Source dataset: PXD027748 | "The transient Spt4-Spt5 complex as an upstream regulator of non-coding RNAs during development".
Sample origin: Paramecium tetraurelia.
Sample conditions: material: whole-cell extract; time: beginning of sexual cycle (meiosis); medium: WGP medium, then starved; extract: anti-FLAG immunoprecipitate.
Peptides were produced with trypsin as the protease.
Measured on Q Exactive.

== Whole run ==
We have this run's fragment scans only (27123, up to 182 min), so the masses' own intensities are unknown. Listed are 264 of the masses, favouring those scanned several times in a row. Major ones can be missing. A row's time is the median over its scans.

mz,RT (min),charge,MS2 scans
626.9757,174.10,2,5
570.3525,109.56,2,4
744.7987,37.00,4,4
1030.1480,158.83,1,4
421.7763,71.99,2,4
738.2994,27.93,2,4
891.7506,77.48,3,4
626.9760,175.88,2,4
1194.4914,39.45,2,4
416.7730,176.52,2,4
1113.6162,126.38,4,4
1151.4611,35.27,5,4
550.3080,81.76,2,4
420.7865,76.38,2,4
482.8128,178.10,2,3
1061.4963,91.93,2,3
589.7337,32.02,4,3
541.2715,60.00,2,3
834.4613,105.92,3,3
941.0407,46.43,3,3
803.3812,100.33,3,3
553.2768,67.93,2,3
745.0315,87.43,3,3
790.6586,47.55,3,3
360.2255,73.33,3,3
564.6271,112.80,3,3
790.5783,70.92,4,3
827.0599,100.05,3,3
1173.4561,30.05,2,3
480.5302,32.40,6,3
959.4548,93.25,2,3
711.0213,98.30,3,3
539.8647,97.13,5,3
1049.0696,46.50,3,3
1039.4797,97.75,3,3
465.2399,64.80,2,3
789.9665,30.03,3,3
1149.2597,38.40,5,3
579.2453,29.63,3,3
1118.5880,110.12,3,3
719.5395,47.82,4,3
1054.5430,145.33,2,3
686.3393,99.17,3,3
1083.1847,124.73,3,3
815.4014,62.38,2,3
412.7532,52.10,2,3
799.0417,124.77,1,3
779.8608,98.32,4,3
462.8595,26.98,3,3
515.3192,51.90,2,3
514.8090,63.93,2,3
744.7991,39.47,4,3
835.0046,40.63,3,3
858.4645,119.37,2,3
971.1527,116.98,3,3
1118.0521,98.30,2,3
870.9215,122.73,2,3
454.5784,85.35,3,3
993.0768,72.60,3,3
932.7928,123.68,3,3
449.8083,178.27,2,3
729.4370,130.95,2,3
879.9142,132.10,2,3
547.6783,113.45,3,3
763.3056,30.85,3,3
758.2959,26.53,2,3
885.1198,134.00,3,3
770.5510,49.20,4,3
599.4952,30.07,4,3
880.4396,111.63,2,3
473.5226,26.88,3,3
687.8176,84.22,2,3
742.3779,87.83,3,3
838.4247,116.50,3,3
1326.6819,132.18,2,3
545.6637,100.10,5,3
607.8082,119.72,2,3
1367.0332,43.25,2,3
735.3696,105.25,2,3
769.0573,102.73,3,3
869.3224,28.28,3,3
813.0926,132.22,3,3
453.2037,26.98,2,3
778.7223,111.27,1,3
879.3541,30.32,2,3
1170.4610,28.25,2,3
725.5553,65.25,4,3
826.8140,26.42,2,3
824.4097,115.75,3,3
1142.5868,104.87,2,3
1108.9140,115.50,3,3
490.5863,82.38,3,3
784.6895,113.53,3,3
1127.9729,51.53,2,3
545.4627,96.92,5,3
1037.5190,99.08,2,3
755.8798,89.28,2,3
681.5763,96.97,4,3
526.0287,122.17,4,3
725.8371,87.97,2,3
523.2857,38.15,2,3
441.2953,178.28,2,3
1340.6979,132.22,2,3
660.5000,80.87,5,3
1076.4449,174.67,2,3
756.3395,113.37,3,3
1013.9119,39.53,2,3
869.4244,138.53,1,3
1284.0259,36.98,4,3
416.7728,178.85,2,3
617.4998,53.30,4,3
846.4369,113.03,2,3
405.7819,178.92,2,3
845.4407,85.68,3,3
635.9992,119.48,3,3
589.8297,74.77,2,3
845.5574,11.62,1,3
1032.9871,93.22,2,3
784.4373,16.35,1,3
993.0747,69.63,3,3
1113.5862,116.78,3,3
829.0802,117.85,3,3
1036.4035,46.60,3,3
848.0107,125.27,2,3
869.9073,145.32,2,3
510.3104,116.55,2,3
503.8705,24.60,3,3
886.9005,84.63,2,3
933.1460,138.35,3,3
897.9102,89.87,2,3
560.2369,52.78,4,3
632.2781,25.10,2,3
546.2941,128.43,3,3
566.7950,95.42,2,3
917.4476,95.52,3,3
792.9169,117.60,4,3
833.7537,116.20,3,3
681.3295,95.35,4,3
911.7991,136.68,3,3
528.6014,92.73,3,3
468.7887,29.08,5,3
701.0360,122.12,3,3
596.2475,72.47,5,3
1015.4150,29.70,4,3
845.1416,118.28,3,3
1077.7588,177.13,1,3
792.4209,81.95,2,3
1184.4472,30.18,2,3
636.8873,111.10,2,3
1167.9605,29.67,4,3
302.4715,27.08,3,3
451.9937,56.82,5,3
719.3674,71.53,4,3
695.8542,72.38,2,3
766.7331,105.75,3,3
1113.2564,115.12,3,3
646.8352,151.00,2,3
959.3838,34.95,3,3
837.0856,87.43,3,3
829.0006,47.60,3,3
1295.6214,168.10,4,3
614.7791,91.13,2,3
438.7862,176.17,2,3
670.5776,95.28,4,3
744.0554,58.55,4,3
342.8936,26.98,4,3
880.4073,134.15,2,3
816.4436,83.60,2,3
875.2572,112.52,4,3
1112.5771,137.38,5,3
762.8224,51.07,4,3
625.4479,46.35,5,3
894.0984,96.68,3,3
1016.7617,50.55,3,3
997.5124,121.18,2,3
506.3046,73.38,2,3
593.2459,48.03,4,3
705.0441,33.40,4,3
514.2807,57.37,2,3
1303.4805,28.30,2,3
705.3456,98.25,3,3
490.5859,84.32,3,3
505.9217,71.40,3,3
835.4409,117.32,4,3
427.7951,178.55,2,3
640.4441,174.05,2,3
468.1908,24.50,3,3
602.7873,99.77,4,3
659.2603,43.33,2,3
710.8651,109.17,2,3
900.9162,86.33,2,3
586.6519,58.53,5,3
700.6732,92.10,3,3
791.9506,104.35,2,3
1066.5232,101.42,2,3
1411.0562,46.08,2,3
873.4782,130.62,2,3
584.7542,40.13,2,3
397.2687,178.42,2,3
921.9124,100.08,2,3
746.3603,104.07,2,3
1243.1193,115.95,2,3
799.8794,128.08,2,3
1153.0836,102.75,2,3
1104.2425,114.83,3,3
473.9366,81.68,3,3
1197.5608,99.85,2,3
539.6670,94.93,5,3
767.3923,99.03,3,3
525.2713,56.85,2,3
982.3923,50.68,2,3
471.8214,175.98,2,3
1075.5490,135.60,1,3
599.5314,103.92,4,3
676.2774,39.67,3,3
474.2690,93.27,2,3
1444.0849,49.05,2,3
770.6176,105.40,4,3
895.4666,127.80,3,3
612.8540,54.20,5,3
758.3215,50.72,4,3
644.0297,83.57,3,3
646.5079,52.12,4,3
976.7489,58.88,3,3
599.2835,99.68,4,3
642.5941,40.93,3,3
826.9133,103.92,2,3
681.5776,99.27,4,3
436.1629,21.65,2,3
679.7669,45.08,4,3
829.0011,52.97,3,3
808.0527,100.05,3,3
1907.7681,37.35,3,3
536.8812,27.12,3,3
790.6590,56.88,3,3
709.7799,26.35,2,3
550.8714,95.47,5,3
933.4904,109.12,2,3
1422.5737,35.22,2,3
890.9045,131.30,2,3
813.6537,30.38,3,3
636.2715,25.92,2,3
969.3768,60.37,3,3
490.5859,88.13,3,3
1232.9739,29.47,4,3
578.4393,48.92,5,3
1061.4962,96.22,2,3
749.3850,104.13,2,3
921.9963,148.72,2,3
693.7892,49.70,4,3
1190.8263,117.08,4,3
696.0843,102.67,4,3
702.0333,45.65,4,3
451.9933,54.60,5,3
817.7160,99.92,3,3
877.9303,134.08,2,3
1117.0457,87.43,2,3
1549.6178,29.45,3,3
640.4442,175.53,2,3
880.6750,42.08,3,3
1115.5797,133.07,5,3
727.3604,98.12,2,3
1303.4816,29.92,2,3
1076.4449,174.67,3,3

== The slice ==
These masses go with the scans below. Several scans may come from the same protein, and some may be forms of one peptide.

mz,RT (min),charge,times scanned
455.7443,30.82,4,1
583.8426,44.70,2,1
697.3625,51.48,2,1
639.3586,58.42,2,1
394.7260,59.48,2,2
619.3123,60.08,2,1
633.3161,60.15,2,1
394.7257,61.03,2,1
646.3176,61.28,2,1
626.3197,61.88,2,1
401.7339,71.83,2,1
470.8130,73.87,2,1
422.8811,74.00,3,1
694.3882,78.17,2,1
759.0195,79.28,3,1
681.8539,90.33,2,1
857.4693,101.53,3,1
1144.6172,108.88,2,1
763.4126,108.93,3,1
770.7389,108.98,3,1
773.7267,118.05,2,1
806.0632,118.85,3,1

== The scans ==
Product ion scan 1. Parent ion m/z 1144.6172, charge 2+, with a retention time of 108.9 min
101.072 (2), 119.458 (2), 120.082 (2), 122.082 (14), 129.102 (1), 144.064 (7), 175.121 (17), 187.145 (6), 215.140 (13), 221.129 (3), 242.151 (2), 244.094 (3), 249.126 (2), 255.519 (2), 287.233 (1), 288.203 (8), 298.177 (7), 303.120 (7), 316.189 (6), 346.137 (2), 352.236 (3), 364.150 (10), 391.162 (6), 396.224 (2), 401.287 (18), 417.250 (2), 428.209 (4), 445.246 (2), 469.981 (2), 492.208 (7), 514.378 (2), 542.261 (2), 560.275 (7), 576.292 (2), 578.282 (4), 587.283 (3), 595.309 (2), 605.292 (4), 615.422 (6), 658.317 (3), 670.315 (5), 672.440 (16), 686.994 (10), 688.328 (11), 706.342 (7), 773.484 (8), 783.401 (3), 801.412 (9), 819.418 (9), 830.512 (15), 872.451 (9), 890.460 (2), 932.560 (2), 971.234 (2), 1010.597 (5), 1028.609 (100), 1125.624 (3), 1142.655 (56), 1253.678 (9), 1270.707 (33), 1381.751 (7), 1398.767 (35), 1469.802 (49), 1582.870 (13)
Assignments: imm Q = 101.072, imm F = 120.082, y1 = 175.121, a2 = 187.145, b2 = 215.140, int TF-CO = 221.129, int QL = 242.151, int DQ = 244.094, int TF = 249.126, y2 = 288.203, b3-H2O = 298.177, b3 = 316.189, int TFD-H2O = 346.137, int TFD = 364.150, int FDQ = 391.162, y3 = 401.287, b4-H2O = 445.246, int TFDQ = 492.208, y4 = 514.378, b5-H2O = 560.275, b5 = 578.282, y5 = 615.422, y6 = 672.440, b6-H2O = 688.328, b6 = 706.342, y7 = 773.484, b7-H2O = 801.412, b7 = 819.418, y8 = 830.512, b8-H2O = 872.451, b8 = 890.460, y10-H2O = 1010.597, y10 = 1028.609, y11-NH3 = 1125.624, y11 = 1142.655, y12-NH3 = 1253.678, y12 = 1270.707, y13-NH3 = 1381.751, y13 = 1398.767, y14 = 1469.802, y15 = 1582.870
Match: TLTFDQLAQQNPTGTGTILLR
Confidence: near certain, 99%
Protein: Large ribosomal subunit protein uL15/eL18 domain-containing protein (GSPATT00033257001, A0BXY7)

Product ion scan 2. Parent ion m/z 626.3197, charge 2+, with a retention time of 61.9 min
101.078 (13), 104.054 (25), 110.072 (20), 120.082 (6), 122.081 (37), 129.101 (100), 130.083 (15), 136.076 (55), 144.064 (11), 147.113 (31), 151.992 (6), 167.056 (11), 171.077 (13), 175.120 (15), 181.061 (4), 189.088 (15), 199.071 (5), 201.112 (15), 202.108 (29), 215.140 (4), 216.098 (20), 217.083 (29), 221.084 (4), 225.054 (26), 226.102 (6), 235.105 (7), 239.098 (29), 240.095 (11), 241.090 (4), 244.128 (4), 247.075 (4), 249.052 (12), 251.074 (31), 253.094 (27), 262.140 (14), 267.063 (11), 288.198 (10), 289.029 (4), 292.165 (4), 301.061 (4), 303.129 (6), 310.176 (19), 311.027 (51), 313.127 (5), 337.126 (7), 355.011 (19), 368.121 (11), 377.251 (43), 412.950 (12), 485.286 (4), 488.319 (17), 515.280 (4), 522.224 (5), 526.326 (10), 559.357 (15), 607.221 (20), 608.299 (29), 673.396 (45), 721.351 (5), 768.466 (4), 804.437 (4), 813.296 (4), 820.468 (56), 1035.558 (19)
Assignments: imm F = 120.082, y1 = 175.120, a2 = 189.088, b2-H2O = 199.071, b2 = 217.083, y2 = 288.198, y4 = 488.319, y5 = 559.357, y6 = 673.396, y7 = 820.468, y9 = 1035.558
Match: TDSQFNATVLR
Confidence: near certain, 99%
Protein: Large ribosomal subunit protein uL15/eL18 domain-containing protein (GSPATT00033257001, A0BXY7)

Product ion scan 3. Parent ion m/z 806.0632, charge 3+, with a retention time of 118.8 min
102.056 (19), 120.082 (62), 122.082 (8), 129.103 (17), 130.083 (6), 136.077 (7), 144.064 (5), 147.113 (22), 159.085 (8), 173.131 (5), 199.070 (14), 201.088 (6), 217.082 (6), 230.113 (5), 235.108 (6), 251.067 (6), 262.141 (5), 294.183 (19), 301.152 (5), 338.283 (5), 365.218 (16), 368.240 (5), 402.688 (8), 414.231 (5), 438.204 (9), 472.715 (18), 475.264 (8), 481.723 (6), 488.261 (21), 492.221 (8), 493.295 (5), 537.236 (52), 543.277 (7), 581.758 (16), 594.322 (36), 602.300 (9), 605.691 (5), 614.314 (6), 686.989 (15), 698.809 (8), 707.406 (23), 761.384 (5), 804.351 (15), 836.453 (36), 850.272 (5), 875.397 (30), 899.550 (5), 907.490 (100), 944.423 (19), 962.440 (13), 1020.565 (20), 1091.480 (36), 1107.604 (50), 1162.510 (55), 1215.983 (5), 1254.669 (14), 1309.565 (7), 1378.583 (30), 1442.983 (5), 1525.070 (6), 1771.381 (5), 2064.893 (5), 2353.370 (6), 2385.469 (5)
Assignments: imm E = 102.056, imm F = 120.082, y1-H2O = 129.103, y1 = 147.113, int SE-H2O = 199.070, int EA = 201.088, int SE = 217.082, int TQ = 230.113, int FS = 235.108, y2 = 294.183, int VNS = 301.152, y3 = 365.218, b8 2+ = 402.688, b9 2+ = 438.204, b10-H2O 2+ = 472.715, y4-H2O = 475.264, b10 2+ = 481.723, b5 = 488.261, b11-H2O 2+ = 537.236, b12 2+ = 581.758, y5 = 594.322, b6 = 602.300, b14 2+ = 698.809, y6 = 707.406, b8 = 804.351, y7 = 836.453, b9 = 875.397, y8 = 907.490, b10-H2O = 944.423, b10 = 962.440, y9 = 1020.565, b11 = 1091.480, y10 = 1107.604, b12 = 1162.510, y11 = 1254.669, b13 = 1309.565, b14-H2O = 1378.583
Match: HGPPVNSDASEAFSIAEITQAFK
Confidence: near certain, 99%
Protein: Polyadenylate-binding protein (GSPATT00030569001, A0BN15)

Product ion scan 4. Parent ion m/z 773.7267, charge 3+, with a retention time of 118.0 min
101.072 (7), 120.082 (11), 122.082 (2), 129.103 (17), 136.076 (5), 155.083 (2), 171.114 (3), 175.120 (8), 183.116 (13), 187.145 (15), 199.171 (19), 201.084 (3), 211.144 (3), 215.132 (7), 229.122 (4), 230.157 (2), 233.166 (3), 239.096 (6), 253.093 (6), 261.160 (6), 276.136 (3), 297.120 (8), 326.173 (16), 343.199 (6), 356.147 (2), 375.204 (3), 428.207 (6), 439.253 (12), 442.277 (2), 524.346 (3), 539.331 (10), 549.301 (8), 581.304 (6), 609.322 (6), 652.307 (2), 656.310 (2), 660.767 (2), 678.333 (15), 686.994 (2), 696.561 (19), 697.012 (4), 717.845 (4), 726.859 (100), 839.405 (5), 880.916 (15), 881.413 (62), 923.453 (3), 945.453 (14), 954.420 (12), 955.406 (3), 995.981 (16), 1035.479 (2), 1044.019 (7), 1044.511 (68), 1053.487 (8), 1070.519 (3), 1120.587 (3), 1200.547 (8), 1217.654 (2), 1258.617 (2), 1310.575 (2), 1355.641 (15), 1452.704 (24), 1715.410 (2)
Assignments: imm F = 120.082, imm Y = 136.076, y1 = 175.120, b2 = 201.084, b3-H2O = 297.120, int FNI = 375.204, int PLDL = 439.253, y4 = 581.304, y11 2+ = 678.333, y12-H2O 2+ = 717.845, y12 2+ = 726.859, y7 = 923.453, y8-NH3 = 1053.487, y8 = 1070.519, y10 = 1258.617, y11 = 1355.641, y12 = 1452.704
Match: EANPLDLLPPSTFNIDDYKR isolated at M+1
Confidence: very likely, 90%
Protein: Uncharacterized protein (GSPATT00025671001, A0ECB7)

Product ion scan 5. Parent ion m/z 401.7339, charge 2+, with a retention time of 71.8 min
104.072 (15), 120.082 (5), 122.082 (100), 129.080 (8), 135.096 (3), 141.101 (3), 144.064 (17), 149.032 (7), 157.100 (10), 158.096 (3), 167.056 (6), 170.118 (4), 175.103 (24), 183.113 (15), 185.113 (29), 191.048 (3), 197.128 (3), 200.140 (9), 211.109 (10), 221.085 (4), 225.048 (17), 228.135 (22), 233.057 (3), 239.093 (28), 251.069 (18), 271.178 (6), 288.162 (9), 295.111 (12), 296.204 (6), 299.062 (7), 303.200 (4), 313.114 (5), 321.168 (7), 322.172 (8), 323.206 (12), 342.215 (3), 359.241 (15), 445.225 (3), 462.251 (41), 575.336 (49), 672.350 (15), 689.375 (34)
Assignments: a2 = 200.140, b2-NH3 = 211.109, b2 = 228.135, y2-NH3 = 271.178, b3-H2O = 323.206, y3-NH3 = 342.215, y3 = 359.241, y4-NH3 = 445.225, y4 = 462.251, y5 = 575.336, y6-NH3 = 672.350, y6 = 689.375
Match: LNICALR
Confidence: very likely, 95%
Protein: a variant or close relative of Large ribosomal subunit protein uL15/eL18 domain-containing protein (GSPATT00033257001, A0BXY7)

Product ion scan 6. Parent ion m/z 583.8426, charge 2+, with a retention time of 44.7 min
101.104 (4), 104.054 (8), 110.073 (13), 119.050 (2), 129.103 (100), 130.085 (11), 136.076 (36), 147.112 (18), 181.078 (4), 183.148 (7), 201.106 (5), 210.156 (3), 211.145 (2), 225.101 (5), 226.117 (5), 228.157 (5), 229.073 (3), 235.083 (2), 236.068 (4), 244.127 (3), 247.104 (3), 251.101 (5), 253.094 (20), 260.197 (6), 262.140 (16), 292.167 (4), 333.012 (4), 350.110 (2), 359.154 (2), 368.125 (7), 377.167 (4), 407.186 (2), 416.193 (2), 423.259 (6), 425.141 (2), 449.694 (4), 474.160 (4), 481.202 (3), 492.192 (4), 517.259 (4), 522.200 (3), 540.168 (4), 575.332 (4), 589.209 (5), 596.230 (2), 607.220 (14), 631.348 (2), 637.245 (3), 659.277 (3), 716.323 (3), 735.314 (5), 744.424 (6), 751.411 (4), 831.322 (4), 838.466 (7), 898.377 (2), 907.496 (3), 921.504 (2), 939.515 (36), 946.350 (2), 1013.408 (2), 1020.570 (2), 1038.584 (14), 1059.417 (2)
Assignments: y1-H2O = 129.103, y1-NH3 = 130.085, imm Y = 136.076, y1 = 147.112, b2-NH3 = 211.145, y2 = 260.197, y3 = 423.259, precursor-NH3 2+ = 575.332, b6 = 631.348, b7 = 744.424, y7 = 838.466, b8 = 907.496, y8-H2O = 921.504, y8 = 939.515, b9 = 1020.570, y9 = 1038.584
Match: KVTSTNLYLK
Confidence: near certain, 99%
Protein: Large ribosomal subunit protein uL15/eL18 domain-containing protein (GSPATT00033257001, A0BXY7)

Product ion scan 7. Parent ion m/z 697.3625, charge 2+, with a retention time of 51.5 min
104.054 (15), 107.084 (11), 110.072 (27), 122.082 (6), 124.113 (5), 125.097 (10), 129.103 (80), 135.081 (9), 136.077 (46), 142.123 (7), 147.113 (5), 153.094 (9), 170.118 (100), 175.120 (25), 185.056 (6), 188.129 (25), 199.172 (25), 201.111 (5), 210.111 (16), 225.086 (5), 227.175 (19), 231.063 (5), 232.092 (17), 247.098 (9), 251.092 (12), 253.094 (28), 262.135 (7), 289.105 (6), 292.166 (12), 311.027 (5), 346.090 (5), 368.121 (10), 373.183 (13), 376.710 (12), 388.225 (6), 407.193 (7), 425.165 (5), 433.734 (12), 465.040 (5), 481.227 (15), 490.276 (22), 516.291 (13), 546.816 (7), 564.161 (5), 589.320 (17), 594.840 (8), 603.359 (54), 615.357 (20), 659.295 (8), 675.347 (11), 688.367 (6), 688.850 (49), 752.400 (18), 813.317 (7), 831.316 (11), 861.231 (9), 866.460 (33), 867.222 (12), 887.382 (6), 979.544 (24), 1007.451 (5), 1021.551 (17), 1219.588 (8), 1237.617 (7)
Assignments: y1 = 175.120, b3 = 373.183, precursor-H2O 2+ = 688.367, precursor-NH3 2+ = 688.850, b9 = 1007.451, y9 = 1021.551, b11 = 1219.588, y11 = 1237.617
Match: RTDSNFNATVLR
Confidence: very likely, 90%
Protein: a variant or close relative of Large ribosomal subunit protein uL15/eL18 domain-containing protein (GSPATT00033257001, A0BXY7)

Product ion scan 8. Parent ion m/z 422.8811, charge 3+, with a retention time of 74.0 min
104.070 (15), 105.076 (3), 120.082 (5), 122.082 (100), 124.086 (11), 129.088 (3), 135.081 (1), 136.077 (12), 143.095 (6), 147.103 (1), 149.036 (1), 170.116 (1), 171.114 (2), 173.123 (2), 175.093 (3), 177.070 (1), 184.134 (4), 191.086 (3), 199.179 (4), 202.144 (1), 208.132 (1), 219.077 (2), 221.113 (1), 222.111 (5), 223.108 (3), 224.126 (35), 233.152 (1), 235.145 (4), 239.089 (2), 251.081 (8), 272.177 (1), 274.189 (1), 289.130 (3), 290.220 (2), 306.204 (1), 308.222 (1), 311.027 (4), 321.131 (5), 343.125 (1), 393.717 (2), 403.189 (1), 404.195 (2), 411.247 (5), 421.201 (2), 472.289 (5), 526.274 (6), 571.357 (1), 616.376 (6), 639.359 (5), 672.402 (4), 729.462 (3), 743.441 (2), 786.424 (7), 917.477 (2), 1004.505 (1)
Assignments: imm F = 120.082, imm Y = 136.077, a2 = 235.145, y2 = 274.189, y6 2+ = 393.717, y3 = 411.247, y4 = 526.274, y5 = 639.359, y6 = 786.424, y7 = 917.477, y8 = 1004.505
Match: VYSMFIDHVR
Confidence: near certain, 99%
Protein: RuvB-like helicase (GSPATT00018773001, A0DNG0)

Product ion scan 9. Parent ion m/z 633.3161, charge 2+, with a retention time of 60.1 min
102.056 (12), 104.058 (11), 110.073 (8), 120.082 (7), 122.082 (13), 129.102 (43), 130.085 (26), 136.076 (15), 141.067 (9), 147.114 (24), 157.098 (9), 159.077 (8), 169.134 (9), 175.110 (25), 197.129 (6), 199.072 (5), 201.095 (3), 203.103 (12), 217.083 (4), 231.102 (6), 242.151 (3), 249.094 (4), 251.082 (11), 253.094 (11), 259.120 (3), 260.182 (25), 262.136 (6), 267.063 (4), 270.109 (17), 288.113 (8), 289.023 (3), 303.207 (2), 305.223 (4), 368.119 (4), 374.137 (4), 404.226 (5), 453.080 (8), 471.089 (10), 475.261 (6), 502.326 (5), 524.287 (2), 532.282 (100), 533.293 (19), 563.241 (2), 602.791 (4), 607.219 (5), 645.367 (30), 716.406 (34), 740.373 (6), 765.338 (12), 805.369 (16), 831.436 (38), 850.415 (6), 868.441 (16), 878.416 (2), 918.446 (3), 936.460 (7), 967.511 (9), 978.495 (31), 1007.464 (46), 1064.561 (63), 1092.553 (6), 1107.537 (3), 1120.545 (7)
Assignments: imm E = 102.056, imm F = 120.082, b2-H2O = 141.067, b2 = 159.077, int ALG = 242.151, b3-H2O = 270.109, y3 = 404.226, y4 = 475.261, y5 = 532.282, y6 = 645.367, y7 = 716.406, y8 = 831.436, y9 = 978.495, y10 = 1107.537
Match: ASEFDALGAQTR
Confidence: very likely, 90%
Protein: RuvB-like helicase (GSPATT00018773001, A0DNG0)

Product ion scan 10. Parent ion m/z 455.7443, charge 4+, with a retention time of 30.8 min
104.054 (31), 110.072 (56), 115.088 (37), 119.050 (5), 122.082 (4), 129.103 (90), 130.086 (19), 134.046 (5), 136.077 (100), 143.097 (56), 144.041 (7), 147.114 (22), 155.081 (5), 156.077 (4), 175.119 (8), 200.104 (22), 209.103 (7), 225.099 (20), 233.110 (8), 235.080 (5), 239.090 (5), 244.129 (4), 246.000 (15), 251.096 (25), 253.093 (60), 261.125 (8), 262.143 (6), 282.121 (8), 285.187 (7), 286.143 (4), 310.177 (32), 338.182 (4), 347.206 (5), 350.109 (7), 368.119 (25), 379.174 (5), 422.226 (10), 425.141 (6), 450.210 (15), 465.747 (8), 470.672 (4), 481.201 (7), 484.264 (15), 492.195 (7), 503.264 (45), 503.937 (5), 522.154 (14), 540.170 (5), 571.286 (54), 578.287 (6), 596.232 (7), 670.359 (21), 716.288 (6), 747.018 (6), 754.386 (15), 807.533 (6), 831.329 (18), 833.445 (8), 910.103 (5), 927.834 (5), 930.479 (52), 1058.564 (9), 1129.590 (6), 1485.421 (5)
Assignments: imm H = 110.072, a2 = 115.088, imm Y = 136.077, int PG = 155.081, y1 = 175.119, b3 = 200.104, int HA = 209.103, int SH = 225.099, int PY = 261.125, int GSH = 282.121, y3 = 347.206, int PGSH = 379.174, int PGSHA = 450.210, y8 2+ = 465.747, y4 = 484.264, y14 3+ = 503.264, y5 = 571.286, y6 = 670.359, y14 2+ = 754.386, y8 = 930.479, y9 = 1058.564, y10 = 1129.590
Match: AAGLPGSHAKPYVSHTAR
Confidence: near certain, 99%
Protein: Large ribosomal subunit protein uL15/eL18 domain-containing protein (GSPATT00033257001, A0BXY7)

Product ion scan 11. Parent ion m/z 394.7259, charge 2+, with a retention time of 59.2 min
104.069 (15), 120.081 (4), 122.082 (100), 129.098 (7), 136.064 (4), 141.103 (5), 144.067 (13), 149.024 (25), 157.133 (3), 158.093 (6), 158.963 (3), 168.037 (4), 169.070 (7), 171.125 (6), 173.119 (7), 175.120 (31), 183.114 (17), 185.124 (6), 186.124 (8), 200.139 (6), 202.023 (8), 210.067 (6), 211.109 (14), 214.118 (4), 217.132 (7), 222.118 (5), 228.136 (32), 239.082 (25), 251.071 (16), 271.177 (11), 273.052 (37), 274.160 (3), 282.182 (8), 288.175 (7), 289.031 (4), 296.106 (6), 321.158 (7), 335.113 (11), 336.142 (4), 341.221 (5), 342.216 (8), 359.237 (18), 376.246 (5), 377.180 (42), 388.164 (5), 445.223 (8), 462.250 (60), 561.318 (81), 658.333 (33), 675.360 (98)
Assignments: y1-NH3 = 158.093, y1 = 175.120, int NV-CO = 186.124, a2 = 200.139, b2-NH3 = 211.109, int NV = 214.118, b2 = 228.136, y2-NH3 = 271.177, y3-NH3 = 342.216, y3 = 359.237, int NVCA = 388.164, y4-NH3 = 445.223, y4 = 462.250, y5 = 561.318, y6-NH3 = 658.333, y6 = 675.360
Match: LNVCALR
Confidence: toss-up, 45%
Could also be: INVCALR (toss-up, 45%)
Protein: Large ribosomal subunit protein uL15/eL18 domain-containing protein (GSPATT00033257001, A0BXY7)

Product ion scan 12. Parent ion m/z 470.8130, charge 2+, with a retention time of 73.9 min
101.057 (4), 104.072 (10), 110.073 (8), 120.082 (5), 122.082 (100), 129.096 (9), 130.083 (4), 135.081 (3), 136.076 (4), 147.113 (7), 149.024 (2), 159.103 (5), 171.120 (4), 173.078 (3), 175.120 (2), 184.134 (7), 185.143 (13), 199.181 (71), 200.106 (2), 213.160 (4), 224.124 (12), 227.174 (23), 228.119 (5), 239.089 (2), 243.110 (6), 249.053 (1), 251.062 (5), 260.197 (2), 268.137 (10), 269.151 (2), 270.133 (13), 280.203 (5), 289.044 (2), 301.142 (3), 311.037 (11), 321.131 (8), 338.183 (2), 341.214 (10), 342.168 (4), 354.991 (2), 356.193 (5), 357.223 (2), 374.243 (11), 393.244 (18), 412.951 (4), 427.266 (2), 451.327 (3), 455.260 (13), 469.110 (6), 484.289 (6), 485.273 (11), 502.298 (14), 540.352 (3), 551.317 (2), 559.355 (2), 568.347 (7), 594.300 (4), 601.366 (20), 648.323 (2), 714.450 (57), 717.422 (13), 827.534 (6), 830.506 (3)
Assignments: y1 = 147.113, a2 = 199.181, b2 = 227.174, y2 = 260.197, int QNI = 356.193, y3 = 374.243, int LVQN = 455.260, y4-H2O = 484.289, y4-NH3 = 485.273, y4 = 502.298, y5 = 601.366, y6 = 714.450, y7 = 827.534
Match: LILVQNIK
Confidence: near certain, 98%
Protein: Polyadenylate-binding protein (GSPATT00030569001, A0BN15)

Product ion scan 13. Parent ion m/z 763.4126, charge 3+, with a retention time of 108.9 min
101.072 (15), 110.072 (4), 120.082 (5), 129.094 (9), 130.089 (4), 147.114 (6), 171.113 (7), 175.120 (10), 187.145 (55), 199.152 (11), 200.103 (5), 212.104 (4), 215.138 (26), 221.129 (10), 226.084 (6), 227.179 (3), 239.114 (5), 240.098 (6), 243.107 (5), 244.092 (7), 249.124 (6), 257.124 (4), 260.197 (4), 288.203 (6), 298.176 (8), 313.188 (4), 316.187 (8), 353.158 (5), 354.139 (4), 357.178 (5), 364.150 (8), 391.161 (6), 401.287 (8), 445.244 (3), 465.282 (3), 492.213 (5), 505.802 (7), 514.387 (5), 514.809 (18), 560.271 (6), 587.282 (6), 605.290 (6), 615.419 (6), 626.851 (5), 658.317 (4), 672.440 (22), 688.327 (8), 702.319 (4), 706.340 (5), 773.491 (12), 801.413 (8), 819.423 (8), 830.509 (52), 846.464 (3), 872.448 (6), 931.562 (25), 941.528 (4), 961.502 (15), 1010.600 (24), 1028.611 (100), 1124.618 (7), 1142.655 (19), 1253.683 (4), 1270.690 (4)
Same neutral mass as scan 1, in a different charge state and at about the same time. Shared peaks include that scan's y2, y3, y5, y6, y7, y8, y10 and y11.
Assignments: imm Q = 101.072, imm F = 120.082, y1 = 175.120, a2 = 187.145, int AQ = 200.103, int NP = 212.104, b2 = 215.138, int TF-CO = 221.129, int QN = 243.107, int DQ = 244.092, int TF = 249.124, int QQ = 257.124, y2 = 288.203, b3-H2O = 298.176, int QLA = 313.188, b3 = 316.187, int DQL = 357.178, int TFD = 364.150, int FDQ = 391.161, y3 = 401.287, b4-H2O = 445.244, y10-H2O 2+ = 505.802, y10 2+ = 514.809, b5-H2O = 560.271, y5 = 615.419, y12-H2O 2+ = 626.851, y6 = 672.440, b6-H2O = 688.327, b6 = 706.340, y7 = 773.491, b7-H2O = 801.413, b7 = 819.423, y8 = 830.509, b8-H2O = 872.448, y9 = 931.562, y10-H2O = 1010.600, y10 = 1028.611, y11 = 1142.655, y12-NH3 = 1253.683
Match: TLTFDQLAQQNPTGTGTILLR
Confidence: near certain, 99%
Protein: Large ribosomal subunit protein uL15/eL18 domain-containing protein (GSPATT00033257001, A0BXY7)

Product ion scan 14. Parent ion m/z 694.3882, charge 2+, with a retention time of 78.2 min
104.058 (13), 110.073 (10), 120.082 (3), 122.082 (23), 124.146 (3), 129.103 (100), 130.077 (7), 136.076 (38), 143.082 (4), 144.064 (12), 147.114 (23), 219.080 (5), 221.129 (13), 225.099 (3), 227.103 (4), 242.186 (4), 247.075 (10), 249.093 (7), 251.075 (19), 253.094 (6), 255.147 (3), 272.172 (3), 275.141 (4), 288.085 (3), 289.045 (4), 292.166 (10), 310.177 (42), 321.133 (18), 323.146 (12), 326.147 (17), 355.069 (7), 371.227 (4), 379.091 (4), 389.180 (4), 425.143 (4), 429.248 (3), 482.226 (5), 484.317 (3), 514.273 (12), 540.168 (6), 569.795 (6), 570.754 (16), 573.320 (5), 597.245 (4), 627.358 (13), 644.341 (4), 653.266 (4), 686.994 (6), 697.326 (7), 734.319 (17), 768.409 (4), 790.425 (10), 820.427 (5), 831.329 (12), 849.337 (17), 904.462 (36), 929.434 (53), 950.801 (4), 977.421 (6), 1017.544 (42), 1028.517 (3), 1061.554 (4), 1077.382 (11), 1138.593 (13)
Assignments: imm Y = 136.076, y2-NH3 = 255.147, y2 = 272.172, b3 = 371.227, b7-NH3 2+ = 429.248, b4 = 484.317, y5 = 514.273, y10 2+ = 573.320, y6 = 627.358, y7 = 790.425, y8 = 904.462, y9 = 1017.544
Match: [+42.0106]-SLKLNYIAGNPR
Confidence: very likely, 90%
Protein: Uncharacterized protein (GSPATT00005563001, A0BUV0)

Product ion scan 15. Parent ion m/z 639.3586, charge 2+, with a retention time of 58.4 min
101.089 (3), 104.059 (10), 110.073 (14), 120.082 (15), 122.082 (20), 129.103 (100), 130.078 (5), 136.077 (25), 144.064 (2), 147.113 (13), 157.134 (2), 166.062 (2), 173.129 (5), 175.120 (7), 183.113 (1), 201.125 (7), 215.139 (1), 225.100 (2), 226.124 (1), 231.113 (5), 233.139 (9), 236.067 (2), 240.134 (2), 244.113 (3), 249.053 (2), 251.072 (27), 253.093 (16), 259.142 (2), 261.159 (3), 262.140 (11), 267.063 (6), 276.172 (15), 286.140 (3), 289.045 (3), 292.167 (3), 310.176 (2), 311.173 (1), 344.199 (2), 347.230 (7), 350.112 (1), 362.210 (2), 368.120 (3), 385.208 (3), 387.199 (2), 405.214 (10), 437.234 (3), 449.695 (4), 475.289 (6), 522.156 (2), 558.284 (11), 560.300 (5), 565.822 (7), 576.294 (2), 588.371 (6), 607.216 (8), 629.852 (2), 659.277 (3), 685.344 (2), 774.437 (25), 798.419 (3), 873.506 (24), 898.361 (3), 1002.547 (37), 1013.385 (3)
Assignments: imm F = 120.082, y1-H2O = 129.103, y1 = 147.113, b2-NH3 = 259.142, b2 = 276.172, int EVG = 286.140, y3 = 347.230, b3 = 405.214, y4 = 475.289, y10 2+ = 565.822, y5 = 588.371, y7 = 774.437, y8 = 873.506, y9 = 1002.547
Match: FKEVGEIQSLK
Confidence: near certain, 99%
Protein: Polyadenylate-binding protein (GSPATT00030569001, A0BN15)

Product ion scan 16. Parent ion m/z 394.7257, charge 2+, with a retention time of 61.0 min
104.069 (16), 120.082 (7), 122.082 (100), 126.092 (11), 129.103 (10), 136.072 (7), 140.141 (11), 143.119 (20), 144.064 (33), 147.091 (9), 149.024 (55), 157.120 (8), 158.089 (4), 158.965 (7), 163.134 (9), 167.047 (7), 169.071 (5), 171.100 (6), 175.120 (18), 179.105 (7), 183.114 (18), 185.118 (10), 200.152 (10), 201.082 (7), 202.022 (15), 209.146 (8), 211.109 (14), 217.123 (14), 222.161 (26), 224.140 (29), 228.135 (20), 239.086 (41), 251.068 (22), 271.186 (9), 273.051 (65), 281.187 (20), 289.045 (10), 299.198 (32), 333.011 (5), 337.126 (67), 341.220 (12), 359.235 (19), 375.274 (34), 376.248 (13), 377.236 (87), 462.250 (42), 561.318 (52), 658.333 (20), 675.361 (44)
Assignments: y1 = 175.120, b2-NH3 = 211.109, b2 = 228.135, y4 = 462.250, y5 = 561.318, y6-NH3 = 658.333, y6 = 675.361
Match: LNVCALR
Confidence: toss-up, 45%
Could also be: INVCALR (toss-up, 45%)
Protein: Large ribosomal subunit protein uL15/eL18 domain-containing protein (GSPATT00033257001, A0BXY7)

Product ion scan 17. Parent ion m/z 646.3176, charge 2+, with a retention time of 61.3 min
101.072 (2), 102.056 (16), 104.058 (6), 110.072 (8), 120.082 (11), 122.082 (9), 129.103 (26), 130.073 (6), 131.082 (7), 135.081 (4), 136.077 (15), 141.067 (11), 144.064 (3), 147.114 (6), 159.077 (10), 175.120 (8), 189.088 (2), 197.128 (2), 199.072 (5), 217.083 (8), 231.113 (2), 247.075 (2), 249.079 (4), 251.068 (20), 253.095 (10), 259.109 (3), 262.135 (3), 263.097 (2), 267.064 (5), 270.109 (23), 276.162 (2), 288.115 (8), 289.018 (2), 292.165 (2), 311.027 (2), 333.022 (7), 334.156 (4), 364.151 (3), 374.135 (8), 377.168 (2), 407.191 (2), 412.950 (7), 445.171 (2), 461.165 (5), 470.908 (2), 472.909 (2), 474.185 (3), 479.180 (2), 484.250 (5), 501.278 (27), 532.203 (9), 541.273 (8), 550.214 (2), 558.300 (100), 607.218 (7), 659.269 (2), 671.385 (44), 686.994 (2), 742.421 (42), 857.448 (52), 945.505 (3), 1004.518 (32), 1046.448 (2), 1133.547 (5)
Assignments: imm Q = 101.072, imm E = 102.056, imm F = 120.082, a2 = 131.082, b2-H2O = 141.067, b2 = 159.077, y1 = 175.120, int SE-CO = 189.088, int SE-H2O = 199.072, int SE = 217.083, b3-H2O = 270.109, int SEF = 364.151, int SEFD = 479.180, y4-NH3 = 484.250, y4 = 501.278, b5-H2O = 532.203, y5-NH3 = 541.273, b5 = 550.214, y5 = 558.300, y6 = 671.385, y7 = 742.421, y8 = 857.448, y9 = 1004.518
Match: ASEFDALGPQTR
Confidence: near certain, 99%
Protein: a variant or close relative of RuvB-like helicase (GSPATT00018773001, A0DNG0)

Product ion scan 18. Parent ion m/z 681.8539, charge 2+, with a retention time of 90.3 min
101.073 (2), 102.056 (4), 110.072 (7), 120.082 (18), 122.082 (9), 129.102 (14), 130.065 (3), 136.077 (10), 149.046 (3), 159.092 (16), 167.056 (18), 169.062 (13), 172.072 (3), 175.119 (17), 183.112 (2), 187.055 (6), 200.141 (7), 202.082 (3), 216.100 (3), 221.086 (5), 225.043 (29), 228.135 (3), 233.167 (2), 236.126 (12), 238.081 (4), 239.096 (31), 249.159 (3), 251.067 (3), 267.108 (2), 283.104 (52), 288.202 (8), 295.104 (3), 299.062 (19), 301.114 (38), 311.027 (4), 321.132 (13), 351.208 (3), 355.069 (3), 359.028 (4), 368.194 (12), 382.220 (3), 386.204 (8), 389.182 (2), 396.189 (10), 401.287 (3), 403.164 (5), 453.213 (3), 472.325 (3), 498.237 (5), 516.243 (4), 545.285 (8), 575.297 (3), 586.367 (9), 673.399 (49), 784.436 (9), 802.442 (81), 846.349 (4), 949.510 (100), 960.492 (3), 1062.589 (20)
Assignments: a1 = 102.056, imm F = 120.082, b2-H2O = 169.062, int GN = 172.072, y1 = 175.119, int NL-CO = 200.141, int SN = 202.082, int NL = 228.135, b3-H2O = 283.104, y2 = 288.202, b3 = 301.114, int SNAI = 386.204, b4-H2O = 396.189, y3 = 401.287, y4 = 472.325, y5 = 586.367, y6 = 673.399, y7-H2O = 784.436, y7 = 802.442, y8 = 949.510, y9 = 1062.589
Match: EGNLFESNAILR
Confidence: near certain, 99%
Protein: Uncharacterized protein (GSPATT00025671001, A0ECB7)

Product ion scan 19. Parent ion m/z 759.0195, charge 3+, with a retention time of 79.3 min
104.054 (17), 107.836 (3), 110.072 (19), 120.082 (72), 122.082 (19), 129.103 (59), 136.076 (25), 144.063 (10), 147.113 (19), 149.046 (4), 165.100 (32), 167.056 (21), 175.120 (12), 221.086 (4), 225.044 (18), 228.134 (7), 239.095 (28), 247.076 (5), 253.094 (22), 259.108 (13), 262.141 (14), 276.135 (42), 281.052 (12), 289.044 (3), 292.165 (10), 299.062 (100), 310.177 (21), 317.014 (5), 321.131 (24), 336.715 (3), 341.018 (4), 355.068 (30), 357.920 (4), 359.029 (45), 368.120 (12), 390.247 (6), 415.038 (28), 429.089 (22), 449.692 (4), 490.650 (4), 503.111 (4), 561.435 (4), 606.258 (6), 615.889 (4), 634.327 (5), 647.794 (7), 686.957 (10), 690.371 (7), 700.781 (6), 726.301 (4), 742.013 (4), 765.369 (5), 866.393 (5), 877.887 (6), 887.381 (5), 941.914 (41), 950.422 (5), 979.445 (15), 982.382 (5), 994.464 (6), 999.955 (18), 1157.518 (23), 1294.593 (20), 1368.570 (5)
Assignments: imm M = 104.054, imm H = 110.072, imm F = 120.082, imm Y = 136.076, y1 = 175.120, b2-NH3 = 259.108, b2 = 276.135, y3 = 390.247, y5 = 634.327, y10 2+ = 647.794, y6 = 765.369, y7 = 866.393, y14-NH3 2+ = 877.887, y15-NH3 2+ = 941.914, y15 2+ = 950.422, y8 = 994.464, y16 2+ = 999.955, y9 = 1157.518, y10 = 1294.593
Match: FQVQQCFVHYQTMEDSKR isolated at M+1
Confidence: near certain, 99%
Protein: Polyadenylate-binding protein (GSPATT00030569001, A0BN15)

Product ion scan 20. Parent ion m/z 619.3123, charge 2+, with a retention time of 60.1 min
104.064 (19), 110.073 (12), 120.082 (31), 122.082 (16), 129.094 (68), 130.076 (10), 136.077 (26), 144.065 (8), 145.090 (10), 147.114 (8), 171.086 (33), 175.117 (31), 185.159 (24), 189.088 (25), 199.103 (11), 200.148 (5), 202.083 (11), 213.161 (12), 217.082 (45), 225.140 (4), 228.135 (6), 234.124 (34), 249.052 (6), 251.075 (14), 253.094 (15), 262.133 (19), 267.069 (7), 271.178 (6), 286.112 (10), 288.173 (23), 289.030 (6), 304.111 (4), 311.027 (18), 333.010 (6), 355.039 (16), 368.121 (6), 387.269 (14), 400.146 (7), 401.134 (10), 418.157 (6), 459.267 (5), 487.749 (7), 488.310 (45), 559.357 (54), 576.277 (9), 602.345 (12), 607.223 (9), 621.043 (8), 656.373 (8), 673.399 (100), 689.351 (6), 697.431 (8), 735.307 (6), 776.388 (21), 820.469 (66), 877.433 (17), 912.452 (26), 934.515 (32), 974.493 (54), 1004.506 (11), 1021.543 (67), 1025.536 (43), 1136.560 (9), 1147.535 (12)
Relative to scan 7, the neutral mass is about 156.10 Da lighter. The peaks in common include scan 7's y1 and y9. Moved by the same mass: scan 7's b3 to 217.082 (b2 here).
Assignments: imm F = 120.082, y1 = 175.117, a2 = 189.088, int SN = 202.083, int VL = 213.161, b2 = 217.082, y2-NH3 = 271.178, b3 = 304.111, y3 = 387.269, b4-H2O = 400.146, b4-NH3 = 401.134, b4 = 418.157, y4 = 488.310, y5 = 559.357, y6-NH3 = 656.373, y6 = 673.399, y7 = 820.469, y8 = 934.515, y9-NH3 = 1004.506, y9 = 1021.543, y10 = 1136.560
Match: TDSNFNATVLR
Confidence: near certain, 99%
Protein: a variant or close relative of Large ribosomal subunit protein uL15/eL18 domain-containing protein (GSPATT00033257001, A0BXY7)

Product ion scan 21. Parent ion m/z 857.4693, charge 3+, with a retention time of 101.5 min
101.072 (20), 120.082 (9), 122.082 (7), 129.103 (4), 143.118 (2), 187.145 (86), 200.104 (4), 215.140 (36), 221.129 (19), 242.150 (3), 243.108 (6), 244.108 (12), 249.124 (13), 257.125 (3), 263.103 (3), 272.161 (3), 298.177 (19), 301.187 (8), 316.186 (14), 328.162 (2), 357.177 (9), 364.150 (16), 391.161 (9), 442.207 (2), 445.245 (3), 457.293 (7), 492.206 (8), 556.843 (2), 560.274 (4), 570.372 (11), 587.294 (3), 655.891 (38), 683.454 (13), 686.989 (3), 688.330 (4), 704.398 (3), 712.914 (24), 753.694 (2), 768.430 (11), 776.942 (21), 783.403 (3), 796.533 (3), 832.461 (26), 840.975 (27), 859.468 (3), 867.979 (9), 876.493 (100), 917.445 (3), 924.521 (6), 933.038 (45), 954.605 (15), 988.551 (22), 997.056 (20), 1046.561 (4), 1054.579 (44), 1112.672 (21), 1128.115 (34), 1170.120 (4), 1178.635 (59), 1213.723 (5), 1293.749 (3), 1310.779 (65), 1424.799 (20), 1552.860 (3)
Against scan 1, this peptide measures about 282.17 Da heavier. The peaks in common include scan 1's b2 and b3. Shifted by that mass: that scan's y1 to 457.293 (y4 here), y2 to 570.372 (y5 here), y3 to 683.454 (y6 here), y4 to 796.533 (y7 here), y6 to 954.605 (y9 here).
Assignments: imm Q = 101.072, imm F = 120.082, y1-H2O = 129.103, a2 = 187.145, int AQ = 200.104, b2 = 215.140, int TF-CO = 221.129, int QL = 242.150, int QN = 243.108, int TF = 249.124, int QQ = 257.125, int FD = 263.103, int GTI = 272.161, b3-H2O = 298.177, y3 = 301.187, b3 = 316.186, int AQQ = 328.162, int DQL = 357.177, int TFD = 364.150, int FDQ = 391.161, int AQQN = 442.207, b4-H2O = 445.245, y4 = 457.293, int TFDQ = 492.206, y11 2+ = 556.843, b5-H2O = 560.274, y5 = 570.372, y13 2+ = 655.891, y6 = 683.454, b6-H2O = 688.330, y14-NH3 2+ = 704.398, y14 2+ = 712.914, y15-NH3 2+ = 768.430, y15 2+ = 776.942, y7 = 796.533, y16-NH3 2+ = 832.461, y16 2+ = 840.975, y17-NH3 2+ = 867.979, y17 2+ = 876.493, y18-NH3 2+ = 924.521, y18 2+ = 933.038, y9 = 954.605, y19-NH3 2+ = 988.551, y19 2+ = 997.056, y20 2+ = 1054.579, y11 = 1112.672, y21 2+ = 1128.115, y22-NH3 2+ = 1170.120, y22 2+ = 1178.635, y12 = 1213.723, y13-NH3 = 1293.749, y13 = 1310.779, y14 = 1424.799, y15 = 1552.860
Match: TLTFDQLAQQNPTGTGTILLRGPK
Confidence: near certain, 99%
Protein: Large ribosomal subunit protein uL15/eL18 domain-containing protein (GSPATT00033257001, A0BXY7)

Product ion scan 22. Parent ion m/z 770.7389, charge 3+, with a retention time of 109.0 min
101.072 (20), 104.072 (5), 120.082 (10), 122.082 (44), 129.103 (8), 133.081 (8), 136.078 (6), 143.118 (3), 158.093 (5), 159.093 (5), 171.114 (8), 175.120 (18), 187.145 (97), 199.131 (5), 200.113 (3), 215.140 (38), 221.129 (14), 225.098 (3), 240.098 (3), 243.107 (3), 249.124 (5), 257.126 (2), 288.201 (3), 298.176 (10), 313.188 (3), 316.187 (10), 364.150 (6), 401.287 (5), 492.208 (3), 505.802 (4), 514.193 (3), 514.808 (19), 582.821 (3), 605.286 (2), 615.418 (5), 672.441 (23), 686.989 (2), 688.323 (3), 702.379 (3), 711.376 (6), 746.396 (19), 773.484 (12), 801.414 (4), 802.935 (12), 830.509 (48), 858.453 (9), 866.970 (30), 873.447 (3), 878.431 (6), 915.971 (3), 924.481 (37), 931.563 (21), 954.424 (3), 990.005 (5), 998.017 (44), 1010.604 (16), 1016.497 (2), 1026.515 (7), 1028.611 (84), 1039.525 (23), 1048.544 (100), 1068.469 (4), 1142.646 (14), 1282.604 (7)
Assignments: none made
Match: unassigned

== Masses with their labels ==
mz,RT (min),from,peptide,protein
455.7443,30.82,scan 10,AAGLPGSHAKPYVSHTAR,Large ribosomal subunit protein uL15/eL18 domain-containing protein (A0BXY7)
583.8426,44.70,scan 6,KVTSTNLYLK,Large ribosomal subunit protein uL15/eL18 domain-containing protein (A0BXY7)
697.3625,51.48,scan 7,RTDSNFNATVLR,a variant or close relative of Large ribosomal subunit protein uL15/eL18 domain-containing protein (A0BXY7)
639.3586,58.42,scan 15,FKEVGEIQSLK,Polyadenylate-binding protein (A0BN15)
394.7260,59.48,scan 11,LNVCALR (I or L uncertain),Large ribosomal subunit protein uL15/eL18 domain-containing protein (A0BXY7)
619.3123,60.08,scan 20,TDSNFNATVLR,a variant or close relative of Large ribosomal subunit protein uL15/eL18 domain-containing protein (A0BXY7)
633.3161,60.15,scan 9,ASEFDALGAQTR,RuvB-like helicase (A0DNG0)
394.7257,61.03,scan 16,LNVCALR (I or L uncertain),Large ribosomal subunit protein uL15/eL18 domain-containing protein (A0BXY7)
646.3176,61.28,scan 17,ASEFDALGPQTR,a variant or close relative of RuvB-like helicase (A0DNG0)
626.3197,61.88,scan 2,TDSQFNATVLR,Large ribosomal subunit protein uL15/eL18 domain-containing protein (A0BXY7)
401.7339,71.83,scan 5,LNICALR,a variant or close relative of Large ribosomal subunit protein uL15/eL18 domain-containing protein (A0BXY7)
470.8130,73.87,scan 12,LILVQNIK,Polyadenylate-binding protein (A0BN15)
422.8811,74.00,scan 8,VYSMFIDHVR,RuvB-like helicase (A0DNG0)
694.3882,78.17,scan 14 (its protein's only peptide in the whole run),[+42.0106]-SLKLNYIAGNPR,Uncharacterized protein (A0BUV0) (rests on one peptide)
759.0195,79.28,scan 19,FQVQQCFVHYQTMEDSKR isolated at M+1,Polyadenylate-binding protein (A0BN15)
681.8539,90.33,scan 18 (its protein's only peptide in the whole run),EGNLFESNAILR,Uncharacterized protein (A0ECB7) (rests on one peptide)
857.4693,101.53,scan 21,TLTFDQLAQQNPTGTGTILLRGPK,Large ribosomal subunit protein uL15/eL18 domain-containing protein (A0BXY7)
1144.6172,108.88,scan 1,TLTFDQLAQQNPTGTGTILLR,Large ribosomal subunit protein uL15/eL18 domain-containing protein (A0BXY7)
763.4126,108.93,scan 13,TLTFDQLAQQNPTGTGTILLR,Large ribosomal subunit protein uL15/eL18 domain-containing protein (A0BXY7)
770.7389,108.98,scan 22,unlabelled,-
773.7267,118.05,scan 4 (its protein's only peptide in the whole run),EANPLDLLPPSTFNIDDYKR isolated at M+1,Uncharacterized protein (A0ECB7) (rests on one peptide)
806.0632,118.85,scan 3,HGPPVNSDASEAFSIAEITQAFK,Polyadenylate-binding protein (A0BN15)

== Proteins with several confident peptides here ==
- Scans 1, 2, 5, 6, 7, 10, 11, 13, 16, 20 and 21: 9 peptides of Large ribosomal subunit protein uL15/eL18 domain-containing protein (GSPATT00033257001, A0BXY7) or of its close relatives.
- Scans 3, 12, 15 and 19: 4 peptides of Polyadenylate-binding protein (GSPATT00030569001, A0BN15). These scans cover residues 41-51, 295-317, 350-357 and 388-405 of its 625 residues.
- Scans 4 and 18: 2 peptides of Uncharacterized protein (GSPATT00025671001, A0ECB7). These scans cover residues 56-67 and 269-288 of its 433 residues.
- Scans 8, 9 and 17: 3 peptides of RuvB-like helicase (GSPATT00018773001, A0DNG0) or of its close relatives.